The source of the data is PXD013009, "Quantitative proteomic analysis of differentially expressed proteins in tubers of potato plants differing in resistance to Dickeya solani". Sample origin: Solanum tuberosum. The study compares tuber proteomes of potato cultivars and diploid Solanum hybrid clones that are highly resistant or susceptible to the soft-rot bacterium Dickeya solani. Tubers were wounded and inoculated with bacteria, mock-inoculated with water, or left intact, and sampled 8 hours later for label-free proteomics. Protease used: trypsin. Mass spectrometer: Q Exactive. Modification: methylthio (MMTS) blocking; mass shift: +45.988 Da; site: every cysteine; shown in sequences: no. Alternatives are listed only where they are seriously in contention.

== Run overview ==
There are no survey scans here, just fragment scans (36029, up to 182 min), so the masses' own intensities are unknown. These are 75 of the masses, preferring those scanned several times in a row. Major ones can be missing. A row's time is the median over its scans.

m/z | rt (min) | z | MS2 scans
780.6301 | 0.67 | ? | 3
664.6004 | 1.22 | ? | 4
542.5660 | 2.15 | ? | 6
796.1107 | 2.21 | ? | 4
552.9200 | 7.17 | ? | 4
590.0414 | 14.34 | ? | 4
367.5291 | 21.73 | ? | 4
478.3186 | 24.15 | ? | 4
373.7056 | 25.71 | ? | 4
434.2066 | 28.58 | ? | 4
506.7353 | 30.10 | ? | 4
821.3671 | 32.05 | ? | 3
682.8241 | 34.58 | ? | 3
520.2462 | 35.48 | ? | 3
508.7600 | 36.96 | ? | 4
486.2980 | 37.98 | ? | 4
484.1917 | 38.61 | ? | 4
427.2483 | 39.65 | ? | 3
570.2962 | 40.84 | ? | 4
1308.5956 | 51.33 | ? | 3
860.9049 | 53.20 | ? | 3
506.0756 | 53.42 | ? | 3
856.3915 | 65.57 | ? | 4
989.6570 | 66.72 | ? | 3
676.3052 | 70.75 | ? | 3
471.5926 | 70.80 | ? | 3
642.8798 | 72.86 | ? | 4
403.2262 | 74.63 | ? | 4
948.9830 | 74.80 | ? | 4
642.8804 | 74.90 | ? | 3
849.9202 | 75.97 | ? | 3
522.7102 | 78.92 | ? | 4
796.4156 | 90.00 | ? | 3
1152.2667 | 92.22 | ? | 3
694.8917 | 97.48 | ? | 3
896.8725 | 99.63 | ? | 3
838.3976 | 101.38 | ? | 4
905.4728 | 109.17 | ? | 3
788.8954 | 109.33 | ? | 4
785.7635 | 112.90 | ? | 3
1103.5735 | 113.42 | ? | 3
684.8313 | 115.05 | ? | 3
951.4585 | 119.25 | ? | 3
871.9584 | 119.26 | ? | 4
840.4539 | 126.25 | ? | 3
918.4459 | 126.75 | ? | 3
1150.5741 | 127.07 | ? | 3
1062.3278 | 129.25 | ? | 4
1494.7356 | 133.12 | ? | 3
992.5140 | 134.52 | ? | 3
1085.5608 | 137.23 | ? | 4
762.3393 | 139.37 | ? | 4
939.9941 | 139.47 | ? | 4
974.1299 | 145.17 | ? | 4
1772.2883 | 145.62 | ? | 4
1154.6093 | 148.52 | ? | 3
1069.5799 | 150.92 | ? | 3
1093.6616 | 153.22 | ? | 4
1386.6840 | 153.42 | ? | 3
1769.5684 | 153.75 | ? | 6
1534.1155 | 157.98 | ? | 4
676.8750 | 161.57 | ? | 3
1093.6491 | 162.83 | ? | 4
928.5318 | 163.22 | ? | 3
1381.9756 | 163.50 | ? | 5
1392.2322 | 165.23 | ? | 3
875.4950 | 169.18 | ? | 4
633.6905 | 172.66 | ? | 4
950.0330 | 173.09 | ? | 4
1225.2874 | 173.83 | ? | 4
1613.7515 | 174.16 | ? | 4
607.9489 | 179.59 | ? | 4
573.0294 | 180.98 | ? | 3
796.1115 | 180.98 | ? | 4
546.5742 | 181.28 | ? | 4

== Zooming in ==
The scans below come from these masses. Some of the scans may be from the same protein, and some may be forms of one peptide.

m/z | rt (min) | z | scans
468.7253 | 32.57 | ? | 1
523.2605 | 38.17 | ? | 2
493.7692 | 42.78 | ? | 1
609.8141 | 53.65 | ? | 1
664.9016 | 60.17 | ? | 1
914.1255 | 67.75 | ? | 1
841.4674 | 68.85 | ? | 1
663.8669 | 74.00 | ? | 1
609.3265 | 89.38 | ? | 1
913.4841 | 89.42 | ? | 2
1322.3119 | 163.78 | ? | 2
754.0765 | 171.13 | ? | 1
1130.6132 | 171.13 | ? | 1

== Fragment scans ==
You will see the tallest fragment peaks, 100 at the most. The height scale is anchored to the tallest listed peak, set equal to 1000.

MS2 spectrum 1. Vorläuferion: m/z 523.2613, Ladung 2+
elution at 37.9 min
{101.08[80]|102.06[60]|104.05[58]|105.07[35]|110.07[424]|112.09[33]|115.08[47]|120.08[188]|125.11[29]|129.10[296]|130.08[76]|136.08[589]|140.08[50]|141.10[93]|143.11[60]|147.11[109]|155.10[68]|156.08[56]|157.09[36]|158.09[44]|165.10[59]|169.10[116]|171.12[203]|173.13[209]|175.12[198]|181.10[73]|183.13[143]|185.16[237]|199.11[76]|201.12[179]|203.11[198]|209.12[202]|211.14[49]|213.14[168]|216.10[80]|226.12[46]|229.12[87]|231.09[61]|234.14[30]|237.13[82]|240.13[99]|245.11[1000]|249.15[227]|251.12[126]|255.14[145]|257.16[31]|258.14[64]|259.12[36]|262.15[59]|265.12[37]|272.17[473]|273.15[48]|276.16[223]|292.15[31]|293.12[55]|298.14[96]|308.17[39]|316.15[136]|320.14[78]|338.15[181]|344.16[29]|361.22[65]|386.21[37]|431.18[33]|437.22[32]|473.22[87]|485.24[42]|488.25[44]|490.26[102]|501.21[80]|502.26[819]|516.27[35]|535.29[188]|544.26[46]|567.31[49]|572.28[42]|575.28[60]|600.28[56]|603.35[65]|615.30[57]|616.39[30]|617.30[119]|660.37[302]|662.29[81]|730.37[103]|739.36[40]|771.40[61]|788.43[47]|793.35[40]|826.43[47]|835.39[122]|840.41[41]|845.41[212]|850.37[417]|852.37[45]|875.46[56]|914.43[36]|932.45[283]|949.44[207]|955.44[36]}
Top hit: LSDLDPETR (confidence 0.99)
Peak assignments: immonium E 102.06, immonium R-NH3 112.09, y1-NH3 158.09, a2 173.13, b2 201.12, b3-H2O 298.14, b3 316.15, y4-NH3 485.24, y4 502.26, a5 516.27, b5 544.26, y5 617.30, y6 730.37, y7 845.41, y8-H2O 914.43, y8 932.45

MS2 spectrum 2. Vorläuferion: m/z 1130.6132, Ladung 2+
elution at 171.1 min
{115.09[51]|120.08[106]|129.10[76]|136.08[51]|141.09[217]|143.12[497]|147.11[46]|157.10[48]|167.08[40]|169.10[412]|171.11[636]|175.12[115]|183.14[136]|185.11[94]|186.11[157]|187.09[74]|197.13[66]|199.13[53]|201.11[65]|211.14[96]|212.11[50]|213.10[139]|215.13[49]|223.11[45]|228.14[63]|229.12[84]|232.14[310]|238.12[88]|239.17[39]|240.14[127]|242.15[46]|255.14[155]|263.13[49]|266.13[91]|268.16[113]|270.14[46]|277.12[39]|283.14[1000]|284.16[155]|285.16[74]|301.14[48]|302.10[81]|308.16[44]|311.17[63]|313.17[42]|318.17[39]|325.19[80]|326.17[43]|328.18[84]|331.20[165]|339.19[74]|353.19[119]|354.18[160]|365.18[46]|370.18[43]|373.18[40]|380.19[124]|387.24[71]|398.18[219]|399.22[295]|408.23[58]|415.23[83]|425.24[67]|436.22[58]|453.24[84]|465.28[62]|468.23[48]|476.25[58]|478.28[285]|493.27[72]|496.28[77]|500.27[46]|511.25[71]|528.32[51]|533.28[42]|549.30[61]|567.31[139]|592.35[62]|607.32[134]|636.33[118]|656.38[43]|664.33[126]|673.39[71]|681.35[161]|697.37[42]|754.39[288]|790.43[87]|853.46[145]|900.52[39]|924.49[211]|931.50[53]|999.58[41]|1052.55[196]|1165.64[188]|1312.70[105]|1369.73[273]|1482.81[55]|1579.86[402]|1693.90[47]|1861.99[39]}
Top hit: AVLDPANPLGFLQAVFEFVGR (confidence 0.99)
Peak assignments: immonium F 120.08, a2 143.12, b2 171.11, y1 175.12, y2 232.14, internal-PAN 283.14, internal-NPL 325.19, internal-LDP 326.17, internal-PANP 380.19, internal-PLGF 415.23, internal-VLDP 425.24, y4 478.28, internal-PANPL 493.27, b5 496.28, internal-PLGFL 528.32, b6-H2O 549.30, b6 567.31, y5 607.32, internal-PLGFLQ 656.38, b7-NH3 664.33, b7 681.35, y6 754.39, y14^2 790.43, y7 853.46, y8 924.49, y17^2 931.50, y9 1052.55, y10 1165.64, y11 1312.70, y12 1369.73, y13 1482.81, y14 1579.86, y15 1693.90, y17 1861.99

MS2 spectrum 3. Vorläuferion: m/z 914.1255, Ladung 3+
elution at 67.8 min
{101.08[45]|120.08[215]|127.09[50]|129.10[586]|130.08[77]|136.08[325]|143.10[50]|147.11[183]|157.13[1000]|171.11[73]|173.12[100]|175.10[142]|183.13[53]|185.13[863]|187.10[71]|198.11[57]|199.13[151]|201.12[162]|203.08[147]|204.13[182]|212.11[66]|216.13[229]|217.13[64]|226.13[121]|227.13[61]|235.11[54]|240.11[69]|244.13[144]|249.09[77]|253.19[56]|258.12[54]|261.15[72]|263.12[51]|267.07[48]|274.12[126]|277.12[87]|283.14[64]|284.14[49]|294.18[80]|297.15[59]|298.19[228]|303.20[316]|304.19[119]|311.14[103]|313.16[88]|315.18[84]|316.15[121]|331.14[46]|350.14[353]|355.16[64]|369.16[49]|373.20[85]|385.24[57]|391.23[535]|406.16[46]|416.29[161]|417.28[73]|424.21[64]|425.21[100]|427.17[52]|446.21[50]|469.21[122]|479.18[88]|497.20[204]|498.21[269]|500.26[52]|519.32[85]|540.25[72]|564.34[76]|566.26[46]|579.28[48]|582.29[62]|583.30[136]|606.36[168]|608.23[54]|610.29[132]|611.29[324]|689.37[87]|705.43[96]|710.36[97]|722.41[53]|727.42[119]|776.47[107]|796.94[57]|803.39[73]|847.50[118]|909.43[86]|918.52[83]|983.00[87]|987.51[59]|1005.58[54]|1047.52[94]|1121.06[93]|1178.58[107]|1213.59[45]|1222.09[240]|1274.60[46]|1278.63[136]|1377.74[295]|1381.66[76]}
Top hit: AIISDFEEQDSKPTSSSAAAVSKPFK (confidence 0.99)
Peak assignments: immonium F 120.08, y1-H2O 129.10, y1 147.11, a2 157.13, b2 185.13, y2 294.18, internal-ISD 316.15, internal-SDF 350.14, y3 391.23, internal-FEE 406.16, b5 500.26, y4 519.32, y5 606.36, y14^2 689.37, y6 705.43, y7 776.47, y16^2 796.94, y8 847.50, y19^2 983.00, y10 1005.58, y20^2 1047.52, y21^2 1121.06, y22^2 1178.58, y23-NH3^2 1213.59, y23^2 1222.09, y24^2 1278.63, y14 1377.74

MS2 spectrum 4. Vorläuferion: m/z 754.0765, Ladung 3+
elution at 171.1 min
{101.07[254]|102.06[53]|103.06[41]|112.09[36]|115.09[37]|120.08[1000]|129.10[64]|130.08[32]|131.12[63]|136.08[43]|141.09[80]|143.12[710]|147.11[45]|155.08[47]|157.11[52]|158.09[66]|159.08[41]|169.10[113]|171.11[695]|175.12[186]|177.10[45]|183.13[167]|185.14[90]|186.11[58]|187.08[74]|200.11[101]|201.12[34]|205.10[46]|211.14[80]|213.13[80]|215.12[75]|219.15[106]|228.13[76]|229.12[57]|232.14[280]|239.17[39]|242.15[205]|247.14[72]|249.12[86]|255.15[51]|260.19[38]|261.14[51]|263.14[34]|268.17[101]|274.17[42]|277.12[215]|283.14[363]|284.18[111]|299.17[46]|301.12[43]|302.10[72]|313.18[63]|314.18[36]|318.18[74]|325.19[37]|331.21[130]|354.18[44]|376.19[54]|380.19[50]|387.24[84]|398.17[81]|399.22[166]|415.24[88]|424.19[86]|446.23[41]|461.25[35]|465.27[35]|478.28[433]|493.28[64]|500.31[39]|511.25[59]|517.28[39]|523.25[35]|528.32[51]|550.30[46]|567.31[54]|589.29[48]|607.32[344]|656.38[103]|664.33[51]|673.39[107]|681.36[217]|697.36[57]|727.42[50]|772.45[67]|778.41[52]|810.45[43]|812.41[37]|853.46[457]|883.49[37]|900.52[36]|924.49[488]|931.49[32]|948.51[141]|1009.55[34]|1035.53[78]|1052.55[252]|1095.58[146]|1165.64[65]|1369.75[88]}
The same neutral mass as scan 2, at another charge and at about the same time. The peaks in common include scan 2's y1, y2, y4, y5, y7, y8, y9 and y10.
Top hit: AVLDPANPLGFLQAVFEFVGR (confidence 0.99)
Peak assignments: immonium Q 101.07, immonium R-NH3 112.09, immonium F 120.08, a2 143.12, y1-H2O 157.11, y1-NH3 158.09, b2 171.11, y1 175.12, internal-GF-CO 177.10, internal-GF 205.10, y2-NH3 215.12, internal-VF-CO 219.15, internal-LD 229.12, y2 232.14, internal-LQ 242.15, internal-VF 247.14, internal-FE-CO 249.12, internal-PLG 268.17, internal-FE 277.12, internal-PAN 283.14, internal-QAV 299.17, y3-NH3 314.18, internal-LGF 318.18, internal-NPL 325.19, y3 331.21, internal-VFE 376.19, internal-PANP 380.19, internal-DPAN 398.17, internal-PLGF 415.24, internal-FEF 424.19, y4-NH3 461.25, y4 478.28, internal-PANPL 493.28, internal-VFEF 523.25, internal-PLGFL 528.32, internal-PANPLG 550.30, b6 567.31, y5 607.32, internal-PLGFLQ 656.38, b7-NH3 664.33, b7 681.36, b8 778.41, y7 853.46, y8 924.49, b10 948.51, y9-NH3 1035.53, y9 1052.55, b11 1095.58, y10 1165.64

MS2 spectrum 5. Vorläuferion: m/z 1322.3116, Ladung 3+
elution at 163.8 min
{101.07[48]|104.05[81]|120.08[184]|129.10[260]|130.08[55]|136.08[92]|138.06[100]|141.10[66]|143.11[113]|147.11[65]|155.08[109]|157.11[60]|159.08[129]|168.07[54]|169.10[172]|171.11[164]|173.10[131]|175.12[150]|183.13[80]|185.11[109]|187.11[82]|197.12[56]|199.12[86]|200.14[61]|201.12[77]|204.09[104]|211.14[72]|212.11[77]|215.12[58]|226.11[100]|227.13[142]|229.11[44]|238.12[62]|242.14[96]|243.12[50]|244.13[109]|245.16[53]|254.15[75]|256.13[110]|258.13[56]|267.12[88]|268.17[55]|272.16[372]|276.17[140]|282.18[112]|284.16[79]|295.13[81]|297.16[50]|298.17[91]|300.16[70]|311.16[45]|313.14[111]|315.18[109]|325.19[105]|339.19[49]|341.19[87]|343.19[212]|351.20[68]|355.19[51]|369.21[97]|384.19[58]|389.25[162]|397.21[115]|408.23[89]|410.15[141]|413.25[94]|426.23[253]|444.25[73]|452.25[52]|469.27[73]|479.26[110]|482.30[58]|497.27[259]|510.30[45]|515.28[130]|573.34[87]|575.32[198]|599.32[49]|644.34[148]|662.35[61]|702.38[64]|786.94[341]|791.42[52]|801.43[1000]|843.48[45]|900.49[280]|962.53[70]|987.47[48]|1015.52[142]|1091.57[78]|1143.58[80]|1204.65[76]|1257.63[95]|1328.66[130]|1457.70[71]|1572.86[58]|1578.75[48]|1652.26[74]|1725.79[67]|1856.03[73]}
Top hit: TGLATAFFNDGNLSMAKPLADLMQEANQDVPEWLTR (confidence 0.90)
Peak assignments: immonium Q 101.07, immonium M 104.05, immonium F 120.08, y2-NH3^2 130.08, y1 175.12, internal-AK 200.14, internal-ATA 244.13, b3-H2O 254.15, b3 272.16, y2 276.17, b4-H2O 325.19, b4 343.19, y3 389.25, internal-PLAD 397.21, b5-H2O 426.23, b5 444.25, b6-H2O 497.27, b6 515.28, y4 575.32, b7-H2O 644.34, b7 662.35, b8-H2O 791.42, y6 801.43, y7 900.49, y8 1015.52, y9 1143.58, y10 1257.63, y11 1328.66, y12 1457.70, y28^2 1578.75, y29^2 1652.26, y30^2 1725.79

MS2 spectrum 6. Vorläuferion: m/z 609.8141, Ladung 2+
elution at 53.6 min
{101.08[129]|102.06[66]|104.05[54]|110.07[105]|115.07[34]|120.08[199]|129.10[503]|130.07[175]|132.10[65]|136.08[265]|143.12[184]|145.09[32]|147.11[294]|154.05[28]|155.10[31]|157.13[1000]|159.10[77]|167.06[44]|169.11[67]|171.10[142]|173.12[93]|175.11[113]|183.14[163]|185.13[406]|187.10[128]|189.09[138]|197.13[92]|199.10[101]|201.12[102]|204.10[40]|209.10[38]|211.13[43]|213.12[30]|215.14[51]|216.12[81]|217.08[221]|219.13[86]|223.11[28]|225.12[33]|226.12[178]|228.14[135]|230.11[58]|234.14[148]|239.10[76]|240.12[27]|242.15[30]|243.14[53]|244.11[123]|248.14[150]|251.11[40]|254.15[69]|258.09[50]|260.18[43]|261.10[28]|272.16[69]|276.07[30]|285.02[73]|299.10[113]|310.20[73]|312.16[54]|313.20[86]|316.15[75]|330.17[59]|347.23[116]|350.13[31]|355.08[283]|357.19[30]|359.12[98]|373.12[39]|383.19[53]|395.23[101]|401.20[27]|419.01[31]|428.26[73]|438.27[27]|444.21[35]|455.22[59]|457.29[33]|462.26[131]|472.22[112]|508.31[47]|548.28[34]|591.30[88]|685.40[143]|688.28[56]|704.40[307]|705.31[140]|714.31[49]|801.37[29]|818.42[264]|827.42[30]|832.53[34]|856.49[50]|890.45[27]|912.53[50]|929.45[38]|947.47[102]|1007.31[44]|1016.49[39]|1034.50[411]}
Top hit: ALSELNEDLSK (confidence 0.99)
Peak assignments: y1-H2O 129.10, a2 157.13, b2 185.13, y2 234.14, b3-H2O 254.15, b3 272.16, internal-DLS 316.15, internal-LSE 330.17, y3 347.23, b4-H2O 383.19, b4 401.20, y4 462.26, y5 591.30, y7 818.42, y8-H2O 929.45, y8 947.47, y9-H2O 1016.49, y9 1034.50

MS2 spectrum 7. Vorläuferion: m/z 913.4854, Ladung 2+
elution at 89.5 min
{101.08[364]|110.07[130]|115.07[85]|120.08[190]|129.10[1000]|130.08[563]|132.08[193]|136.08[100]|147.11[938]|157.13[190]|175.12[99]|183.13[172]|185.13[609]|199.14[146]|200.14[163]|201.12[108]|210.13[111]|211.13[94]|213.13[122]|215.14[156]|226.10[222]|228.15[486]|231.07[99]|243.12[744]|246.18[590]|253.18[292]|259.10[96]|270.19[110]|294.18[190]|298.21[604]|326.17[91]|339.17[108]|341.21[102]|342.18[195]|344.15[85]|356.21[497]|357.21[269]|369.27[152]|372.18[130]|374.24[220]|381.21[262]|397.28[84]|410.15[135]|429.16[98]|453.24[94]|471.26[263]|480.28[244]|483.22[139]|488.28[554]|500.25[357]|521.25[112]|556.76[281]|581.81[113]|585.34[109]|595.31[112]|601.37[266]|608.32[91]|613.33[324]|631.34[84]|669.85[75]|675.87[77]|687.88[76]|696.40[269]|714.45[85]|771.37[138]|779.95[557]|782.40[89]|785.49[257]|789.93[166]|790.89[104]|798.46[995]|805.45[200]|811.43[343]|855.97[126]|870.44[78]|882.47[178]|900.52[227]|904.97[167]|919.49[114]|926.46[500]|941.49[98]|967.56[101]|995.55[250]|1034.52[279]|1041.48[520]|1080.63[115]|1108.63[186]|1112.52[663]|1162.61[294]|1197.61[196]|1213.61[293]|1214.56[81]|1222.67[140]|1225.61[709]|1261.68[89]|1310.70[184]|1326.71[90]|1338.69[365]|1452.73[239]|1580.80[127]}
Top hit: DDLRLPTDDALLNQVK (confidence 0.99)
Peak assignments: y1-H2O 129.10, y1-NH3 130.08, y1 147.11, internal-AL 185.13, y2 246.18, internal-NQV 342.18, y3-NH3 357.21, y3 374.24, internal-PTDD 429.16, y4-NH3 471.26, b4-NH3 483.22, y4 488.28, b4 500.25, b9^2 521.25, b10^2 556.76, y5 601.37, b5 613.33, b12^2 669.85, y6 714.45, y7 785.49, y14^2 798.46, b7 811.43, y15^2 855.97, y8 900.52, precursor-NH3^2 904.97, b8 926.46, b9 1041.48, b10 1112.52, a11 1197.61, b11 1225.61, a12 1310.70, b12 1338.69, b13 1452.73, b14 1580.80

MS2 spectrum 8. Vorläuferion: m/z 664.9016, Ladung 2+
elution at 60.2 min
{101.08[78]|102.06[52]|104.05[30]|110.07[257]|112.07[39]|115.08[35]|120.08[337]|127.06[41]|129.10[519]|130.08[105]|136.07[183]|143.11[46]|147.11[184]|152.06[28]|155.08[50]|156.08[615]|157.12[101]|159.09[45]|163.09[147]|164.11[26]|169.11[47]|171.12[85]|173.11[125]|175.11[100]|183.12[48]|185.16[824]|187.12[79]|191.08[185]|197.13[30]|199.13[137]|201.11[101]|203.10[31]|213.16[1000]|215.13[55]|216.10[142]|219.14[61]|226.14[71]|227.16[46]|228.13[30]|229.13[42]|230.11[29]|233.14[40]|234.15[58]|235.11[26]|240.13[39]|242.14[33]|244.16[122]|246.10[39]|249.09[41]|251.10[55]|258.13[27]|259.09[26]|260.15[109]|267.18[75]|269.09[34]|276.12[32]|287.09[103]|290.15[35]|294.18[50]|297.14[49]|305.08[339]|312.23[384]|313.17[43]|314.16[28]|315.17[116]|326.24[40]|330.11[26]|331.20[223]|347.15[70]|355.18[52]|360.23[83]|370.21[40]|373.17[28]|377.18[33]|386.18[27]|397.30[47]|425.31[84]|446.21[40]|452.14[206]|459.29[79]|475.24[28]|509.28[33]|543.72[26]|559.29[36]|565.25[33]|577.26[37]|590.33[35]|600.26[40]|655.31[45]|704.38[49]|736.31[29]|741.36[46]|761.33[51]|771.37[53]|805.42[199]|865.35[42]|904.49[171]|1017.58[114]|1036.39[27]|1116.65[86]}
Top hit: LVVLVTNMKPSK (confidence 0.99)
Peak assignments: immonium M 104.05, y1-H2O 129.10, y1 147.11, b2 213.16, y2 234.15, b3 312.23, y3 331.20, b4 425.31, internal-VTNM 446.21, y4 459.29, internal-TNMK 475.24, y5 590.33, y6 704.38, y7 805.42, y8 904.49, y9 1017.58, y10 1116.65

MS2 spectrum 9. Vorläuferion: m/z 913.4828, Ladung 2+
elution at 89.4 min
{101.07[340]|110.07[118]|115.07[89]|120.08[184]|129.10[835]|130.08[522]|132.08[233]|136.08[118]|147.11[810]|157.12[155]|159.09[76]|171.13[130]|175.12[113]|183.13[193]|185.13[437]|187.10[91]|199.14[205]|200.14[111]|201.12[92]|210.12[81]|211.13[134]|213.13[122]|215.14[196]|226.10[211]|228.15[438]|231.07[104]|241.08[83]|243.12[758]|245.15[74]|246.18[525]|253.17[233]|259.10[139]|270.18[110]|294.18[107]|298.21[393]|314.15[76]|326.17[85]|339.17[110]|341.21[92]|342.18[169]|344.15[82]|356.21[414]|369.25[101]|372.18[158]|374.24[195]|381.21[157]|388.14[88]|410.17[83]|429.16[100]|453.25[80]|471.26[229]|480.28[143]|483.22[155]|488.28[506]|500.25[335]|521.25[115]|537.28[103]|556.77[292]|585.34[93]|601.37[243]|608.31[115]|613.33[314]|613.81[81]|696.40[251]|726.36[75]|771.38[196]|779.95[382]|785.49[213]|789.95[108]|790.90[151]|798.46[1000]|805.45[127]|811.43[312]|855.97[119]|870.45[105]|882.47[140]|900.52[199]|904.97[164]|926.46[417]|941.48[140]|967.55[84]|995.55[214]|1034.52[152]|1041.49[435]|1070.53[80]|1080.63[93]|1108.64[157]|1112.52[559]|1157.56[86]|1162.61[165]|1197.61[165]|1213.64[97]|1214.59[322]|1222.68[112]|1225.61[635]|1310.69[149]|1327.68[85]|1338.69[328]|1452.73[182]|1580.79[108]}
Same precursor as scan 7 and at about the same time. The peaks in common include scan 7's y2, y3, y4, y5, y7, y8, y14^2 and y15^2.
Top hit: DDLRLPTDDALLNQVK (confidence 0.99)
Peak assignments: y1-H2O 129.10, y1-NH3 130.08, y1 147.11, internal-AL 185.13, y2 246.18, internal-NQV 342.18, y3 374.24, internal-PTDD 429.16, y4-NH3 471.26, b4-NH3 483.22, y4 488.28, b4 500.25, b9^2 521.25, b10^2 556.77, y5 601.37, b5 613.33, y7 785.49, y14-NH3^2 789.95, b14^2 790.90, y14^2 798.46, b7 811.43, y15^2 855.97, y8 900.52, precursor-NH3^2 904.97, b8 926.46, b9 1041.49, b10 1112.52, a11 1197.61, y11 1213.64, b11 1225.61, a12 1310.69, b12 1338.69, b13 1452.73, b14 1580.79

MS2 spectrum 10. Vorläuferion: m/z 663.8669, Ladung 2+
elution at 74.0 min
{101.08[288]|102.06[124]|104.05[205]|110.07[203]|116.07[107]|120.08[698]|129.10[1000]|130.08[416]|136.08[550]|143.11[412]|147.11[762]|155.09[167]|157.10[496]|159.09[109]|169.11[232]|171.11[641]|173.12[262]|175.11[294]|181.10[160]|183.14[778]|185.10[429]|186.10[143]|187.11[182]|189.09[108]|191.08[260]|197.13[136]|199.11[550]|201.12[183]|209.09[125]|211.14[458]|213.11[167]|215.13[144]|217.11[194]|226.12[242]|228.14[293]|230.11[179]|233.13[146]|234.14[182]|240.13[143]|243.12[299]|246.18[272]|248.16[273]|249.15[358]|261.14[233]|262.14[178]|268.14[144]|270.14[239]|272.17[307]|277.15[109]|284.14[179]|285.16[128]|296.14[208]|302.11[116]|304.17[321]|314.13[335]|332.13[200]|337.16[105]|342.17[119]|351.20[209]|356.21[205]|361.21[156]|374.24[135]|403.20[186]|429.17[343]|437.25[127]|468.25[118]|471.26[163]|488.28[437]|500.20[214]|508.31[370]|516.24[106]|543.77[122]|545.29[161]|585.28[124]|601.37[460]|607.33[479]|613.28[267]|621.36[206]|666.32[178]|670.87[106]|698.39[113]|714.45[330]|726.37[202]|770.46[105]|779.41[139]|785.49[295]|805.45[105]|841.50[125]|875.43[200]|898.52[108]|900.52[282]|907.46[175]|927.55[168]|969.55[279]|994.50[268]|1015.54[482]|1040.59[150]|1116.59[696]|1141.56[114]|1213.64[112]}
Compared with scan 9, this peptide measures about 499.23 Da lighter. Recurring here: that scan's y1, y2, y3, y4, y5, y7, y8 and y11. Moved by the same mass: scan 9's b10 to 613.28 (b6 here), b11 to 726.37 (b7 here).
Top hit: LPTDDALLNQVK (confidence 0.99)
Peak assignments: y1 147.11, b2 211.14, y2 246.18, y3 374.24, y4-NH3 471.26, y4 488.28, internal-PTDDA 500.20, a6 585.28, y5 601.37, y11^2 607.33, b6 613.28, y6 714.45, b7 726.37, y7 785.49, y8 900.52, y9 1015.54, y10 1116.59, y11 1213.64

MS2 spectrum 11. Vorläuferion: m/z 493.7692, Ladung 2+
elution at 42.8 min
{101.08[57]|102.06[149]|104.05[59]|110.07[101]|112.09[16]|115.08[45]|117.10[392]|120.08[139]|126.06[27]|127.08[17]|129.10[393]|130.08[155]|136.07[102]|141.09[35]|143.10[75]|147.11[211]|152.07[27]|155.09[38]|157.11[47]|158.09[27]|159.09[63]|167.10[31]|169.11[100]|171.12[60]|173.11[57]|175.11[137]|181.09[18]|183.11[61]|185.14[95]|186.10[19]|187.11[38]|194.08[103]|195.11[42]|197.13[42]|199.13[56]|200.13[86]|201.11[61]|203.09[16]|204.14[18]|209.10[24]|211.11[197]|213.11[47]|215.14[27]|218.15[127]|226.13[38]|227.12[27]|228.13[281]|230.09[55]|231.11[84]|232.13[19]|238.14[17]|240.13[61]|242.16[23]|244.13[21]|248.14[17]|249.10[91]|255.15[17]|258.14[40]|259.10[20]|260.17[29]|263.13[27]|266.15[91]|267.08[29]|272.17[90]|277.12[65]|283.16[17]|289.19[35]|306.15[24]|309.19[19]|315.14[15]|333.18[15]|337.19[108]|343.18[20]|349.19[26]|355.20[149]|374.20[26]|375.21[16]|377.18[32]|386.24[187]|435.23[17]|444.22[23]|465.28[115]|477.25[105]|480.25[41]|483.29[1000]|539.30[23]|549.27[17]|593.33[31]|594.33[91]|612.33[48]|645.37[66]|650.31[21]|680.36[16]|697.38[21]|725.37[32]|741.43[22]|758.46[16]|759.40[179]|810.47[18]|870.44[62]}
Top hit: VQFEPPAAK (confidence 0.99)
Peak assignments: immonium F 120.08, b2-NH3 211.11, y2 218.15, b2 228.13, internal-PAA 240.13, y3 289.19, internal-PPAA 337.19, b3 375.21, y4 386.24, y8-H2O^2 435.23, y5 483.29, y6-H2O 594.33, y6 612.33, y7 759.40, y8-NH3 870.44

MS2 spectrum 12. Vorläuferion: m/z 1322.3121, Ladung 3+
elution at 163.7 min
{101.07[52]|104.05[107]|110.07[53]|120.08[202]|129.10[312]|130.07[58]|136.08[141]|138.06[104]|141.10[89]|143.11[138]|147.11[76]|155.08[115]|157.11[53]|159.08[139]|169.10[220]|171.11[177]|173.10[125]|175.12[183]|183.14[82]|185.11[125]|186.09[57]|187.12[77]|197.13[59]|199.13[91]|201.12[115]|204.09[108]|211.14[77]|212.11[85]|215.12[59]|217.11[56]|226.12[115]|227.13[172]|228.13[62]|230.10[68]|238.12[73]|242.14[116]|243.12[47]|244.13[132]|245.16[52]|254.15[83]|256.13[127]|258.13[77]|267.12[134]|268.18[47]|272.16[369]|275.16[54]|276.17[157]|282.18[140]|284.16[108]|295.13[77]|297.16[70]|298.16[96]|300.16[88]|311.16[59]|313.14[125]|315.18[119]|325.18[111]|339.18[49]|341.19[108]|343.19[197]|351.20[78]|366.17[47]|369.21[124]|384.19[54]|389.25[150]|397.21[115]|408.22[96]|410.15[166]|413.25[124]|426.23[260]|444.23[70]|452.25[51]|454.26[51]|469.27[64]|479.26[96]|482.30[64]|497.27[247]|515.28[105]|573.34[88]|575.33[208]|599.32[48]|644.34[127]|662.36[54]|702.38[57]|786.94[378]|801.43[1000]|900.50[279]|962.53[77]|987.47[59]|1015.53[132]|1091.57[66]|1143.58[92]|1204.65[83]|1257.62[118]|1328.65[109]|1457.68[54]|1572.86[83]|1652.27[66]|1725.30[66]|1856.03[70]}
The same precursor as scan 5 and at about the same time. Recurring here: that scan's y6, y7, y8, y9, y10, y11, y12 and y29^2.
Top hit: TGLATAFFNDGNLSMAKPLADLMQEANQDVPEWLTR (confidence 0.90)
Peak assignments: immonium Q 101.07, immonium M 104.05, immonium F 120.08, y1 175.12, internal-ATA-H2O 226.12, internal-ATA 244.13, b3-H2O 254.15, b3 272.16, y2 276.17, b4-H2O 325.18, y3 389.25, b5-H2O 426.23, b6-H2O 497.27, b6 515.28, y4 575.33, b7-H2O 644.34, b7 662.36, y6 801.43, y7 900.50, y8 1015.53, y9 1143.58, y10 1257.62, y11 1328.65, y12 1457.68, y29^2 1652.27

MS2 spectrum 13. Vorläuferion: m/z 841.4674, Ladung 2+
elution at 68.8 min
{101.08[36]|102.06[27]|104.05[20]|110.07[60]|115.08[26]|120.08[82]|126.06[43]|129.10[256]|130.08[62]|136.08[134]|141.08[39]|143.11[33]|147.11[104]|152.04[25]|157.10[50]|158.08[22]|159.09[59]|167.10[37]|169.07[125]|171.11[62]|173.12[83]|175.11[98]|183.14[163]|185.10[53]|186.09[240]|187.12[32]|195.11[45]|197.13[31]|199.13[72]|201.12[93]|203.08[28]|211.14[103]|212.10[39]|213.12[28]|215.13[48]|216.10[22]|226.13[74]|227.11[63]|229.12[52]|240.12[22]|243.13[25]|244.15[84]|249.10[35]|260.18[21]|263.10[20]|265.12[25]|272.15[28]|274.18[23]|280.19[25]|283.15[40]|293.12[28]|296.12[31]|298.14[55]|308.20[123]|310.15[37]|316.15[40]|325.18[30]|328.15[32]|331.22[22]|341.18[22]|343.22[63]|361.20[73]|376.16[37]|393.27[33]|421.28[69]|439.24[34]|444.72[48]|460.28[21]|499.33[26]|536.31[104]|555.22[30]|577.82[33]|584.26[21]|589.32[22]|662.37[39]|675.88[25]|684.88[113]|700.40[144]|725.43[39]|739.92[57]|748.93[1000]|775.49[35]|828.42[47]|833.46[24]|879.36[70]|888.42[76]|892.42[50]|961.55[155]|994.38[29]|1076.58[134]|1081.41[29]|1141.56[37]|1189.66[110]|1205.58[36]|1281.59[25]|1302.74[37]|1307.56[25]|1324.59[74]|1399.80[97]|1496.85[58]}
Top hit: GQPPIIDGELYRPVK (confidence 0.99)
Peak assignments: immonium E 102.06, immonium Y 136.08, y1 147.11, b2 186.09, internal-PPI 308.20, internal-PPII 421.28, y4 499.33, internal-PPIID 536.31, y12^2 700.40, y13-H2O^2 739.92, y13^2 748.93, y6 775.49, y8 961.55, y9 1076.58, y10 1189.66, y11 1302.74, y12 1399.80, y13 1496.85

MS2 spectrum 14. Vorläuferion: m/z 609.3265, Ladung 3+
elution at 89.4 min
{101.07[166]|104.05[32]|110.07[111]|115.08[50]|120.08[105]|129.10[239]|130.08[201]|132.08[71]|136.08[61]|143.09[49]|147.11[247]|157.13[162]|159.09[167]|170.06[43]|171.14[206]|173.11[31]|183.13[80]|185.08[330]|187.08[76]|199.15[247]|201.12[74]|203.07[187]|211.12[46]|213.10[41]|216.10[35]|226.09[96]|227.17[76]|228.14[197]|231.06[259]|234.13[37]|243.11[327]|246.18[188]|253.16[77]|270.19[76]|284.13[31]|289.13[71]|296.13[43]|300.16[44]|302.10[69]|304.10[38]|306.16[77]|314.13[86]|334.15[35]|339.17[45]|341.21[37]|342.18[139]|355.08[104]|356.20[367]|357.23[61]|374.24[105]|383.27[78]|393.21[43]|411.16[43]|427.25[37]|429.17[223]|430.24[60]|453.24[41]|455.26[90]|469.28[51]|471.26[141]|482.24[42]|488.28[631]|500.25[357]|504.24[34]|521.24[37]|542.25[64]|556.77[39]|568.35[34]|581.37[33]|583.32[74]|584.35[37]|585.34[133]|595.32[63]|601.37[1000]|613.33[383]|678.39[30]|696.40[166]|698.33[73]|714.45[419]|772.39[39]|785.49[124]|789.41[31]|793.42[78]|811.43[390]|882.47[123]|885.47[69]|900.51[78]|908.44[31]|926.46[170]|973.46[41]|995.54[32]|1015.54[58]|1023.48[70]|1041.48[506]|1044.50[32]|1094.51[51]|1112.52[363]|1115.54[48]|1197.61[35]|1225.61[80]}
Same neutral mass as scan 7, at another charge and at about the same time. Shared peaks include that scan's y1, y2, y3, y4, y5, y6, y7 and y8.
Top hit: DDLRLPTDDALLNQVK (confidence 0.99)
Peak assignments: y1 147.11, a2 203.07, b2 231.06, internal-NQ 243.11, y2 246.18, internal-PTD-H2O 296.13, internal-DAL 300.16, internal-PTD 314.13, internal-NQV 342.18, y3 374.24, internal-LNQV 455.26, internal-LLNQ 469.28, y4-NH3 471.26, b4-H2O 482.24, y4 488.28, b4 500.25, b9^2 521.24, b10^2 556.77, a5 585.34, b5-H2O 595.32, y5 601.37, b5 613.33, y6 714.45, y7 785.49, b7-H2O 793.42, b7 811.43, y8 900.51, b8-H2O 908.44, b8 926.46, y9 1015.54, b9-H2O 1023.48, b9 1041.48, b10-H2O 1094.51, b10 1112.52, a11 1197.61, b11 1225.61

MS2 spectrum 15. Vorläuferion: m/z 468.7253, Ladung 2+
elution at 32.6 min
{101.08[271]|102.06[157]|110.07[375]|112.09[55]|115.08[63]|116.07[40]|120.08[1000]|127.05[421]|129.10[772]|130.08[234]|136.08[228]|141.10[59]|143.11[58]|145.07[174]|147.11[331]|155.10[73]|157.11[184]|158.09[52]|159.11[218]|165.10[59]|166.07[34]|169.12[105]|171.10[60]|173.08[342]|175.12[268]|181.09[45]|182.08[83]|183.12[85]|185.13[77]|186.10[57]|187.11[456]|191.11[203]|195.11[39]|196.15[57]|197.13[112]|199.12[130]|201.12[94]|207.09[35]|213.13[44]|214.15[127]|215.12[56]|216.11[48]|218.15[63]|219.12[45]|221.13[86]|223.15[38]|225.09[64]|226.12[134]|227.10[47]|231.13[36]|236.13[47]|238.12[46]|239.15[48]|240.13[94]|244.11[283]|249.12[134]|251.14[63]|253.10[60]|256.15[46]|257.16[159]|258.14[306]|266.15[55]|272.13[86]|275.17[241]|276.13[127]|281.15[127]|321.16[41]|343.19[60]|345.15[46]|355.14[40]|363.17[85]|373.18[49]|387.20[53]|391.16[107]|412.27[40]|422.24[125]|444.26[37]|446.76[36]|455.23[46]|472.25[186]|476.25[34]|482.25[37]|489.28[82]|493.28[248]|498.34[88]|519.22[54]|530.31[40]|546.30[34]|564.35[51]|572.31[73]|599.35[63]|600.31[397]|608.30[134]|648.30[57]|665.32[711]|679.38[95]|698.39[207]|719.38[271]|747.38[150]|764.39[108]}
Top hit: GDVGDAFQK (confidence 0.99)
Peak assignments: immonium F 120.08, y1 147.11, y2-H2O 257.16, y2-NH3 258.14, b3 272.13, y2 275.17, internal-GDAF 391.16, y3 422.24, y4-NH3 476.25, y4 493.28, y5 608.30, y6-NH3 648.30, y6 665.32, y7 764.39

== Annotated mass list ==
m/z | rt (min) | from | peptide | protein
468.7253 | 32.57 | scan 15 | GDVGDAFQK | tRNA-binding domain-containing protein (A0ABQ7UP37)
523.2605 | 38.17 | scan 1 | LSDLDPETR | CS domain-containing protein (A0ABQ7VFZ1)
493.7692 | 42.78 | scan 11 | VQFEPPAAK | tRNA-binding domain-containing protein (A0ABQ7UP37)
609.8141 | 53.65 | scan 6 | ALSELNEDLSK | tRNA-binding domain-containing protein (A0ABQ7UP37)
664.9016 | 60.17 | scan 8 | LVVLVTNMKPSK | tRNA-binding domain-containing protein (A0ABQ7UP37)
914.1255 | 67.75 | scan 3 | AIISDFEEQDSKPTSSSAAAVSKPFK | CS domain-containing protein (A0ABQ7VFZ1)
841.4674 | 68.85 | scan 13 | GQPPIIDGELYRPVK | CS domain-containing protein (A0ABQ7VFZ1)
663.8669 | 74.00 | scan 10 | LPTDDALLNQVK | EIF5A1
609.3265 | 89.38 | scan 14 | DDLRLPTDDALLNQVK | EIF5A1
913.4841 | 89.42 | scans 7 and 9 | DDLRLPTDDALLNQVK | EIF5A1
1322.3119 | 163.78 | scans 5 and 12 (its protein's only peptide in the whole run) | TGLATAFFNDGNLSMAKPLADLMQEANQDVPEWLTR | RNA helicase (A0ABQ7VHS2) (rests on one peptide)
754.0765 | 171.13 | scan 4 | AVLDPANPLGFLQAVFEFVGR | CS domain-containing protein (A0ABQ7VFZ1)
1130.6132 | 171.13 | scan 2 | AVLDPANPLGFLQAVFEFVGR | CS domain-containing protein (A0ABQ7VFZ1)

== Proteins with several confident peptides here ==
- Scans 1, 2, 3, 4 and 13: 4 peptides of CS domain-containing protein (KY290_018336, A0ABQ7VFZ1). These scans cover residues 2-48, 190-204 and 253-261 of its 308 residues.
- Scans 6, 8, 11 and 15: 4 peptides of tRNA-binding domain-containing protein (KY290_030036, A0ABQ7UP37). These scans cover residues 79-89, 140-148, 154-162 and 280-291 of its 386 residues.
- Scans 7, 9, 10 and 14: 2 peptides of Eukaryotic translation initiation factor 5A-1/2 (EIF5A1, P56333). These scans cover residues 113-128 of its 160 residues.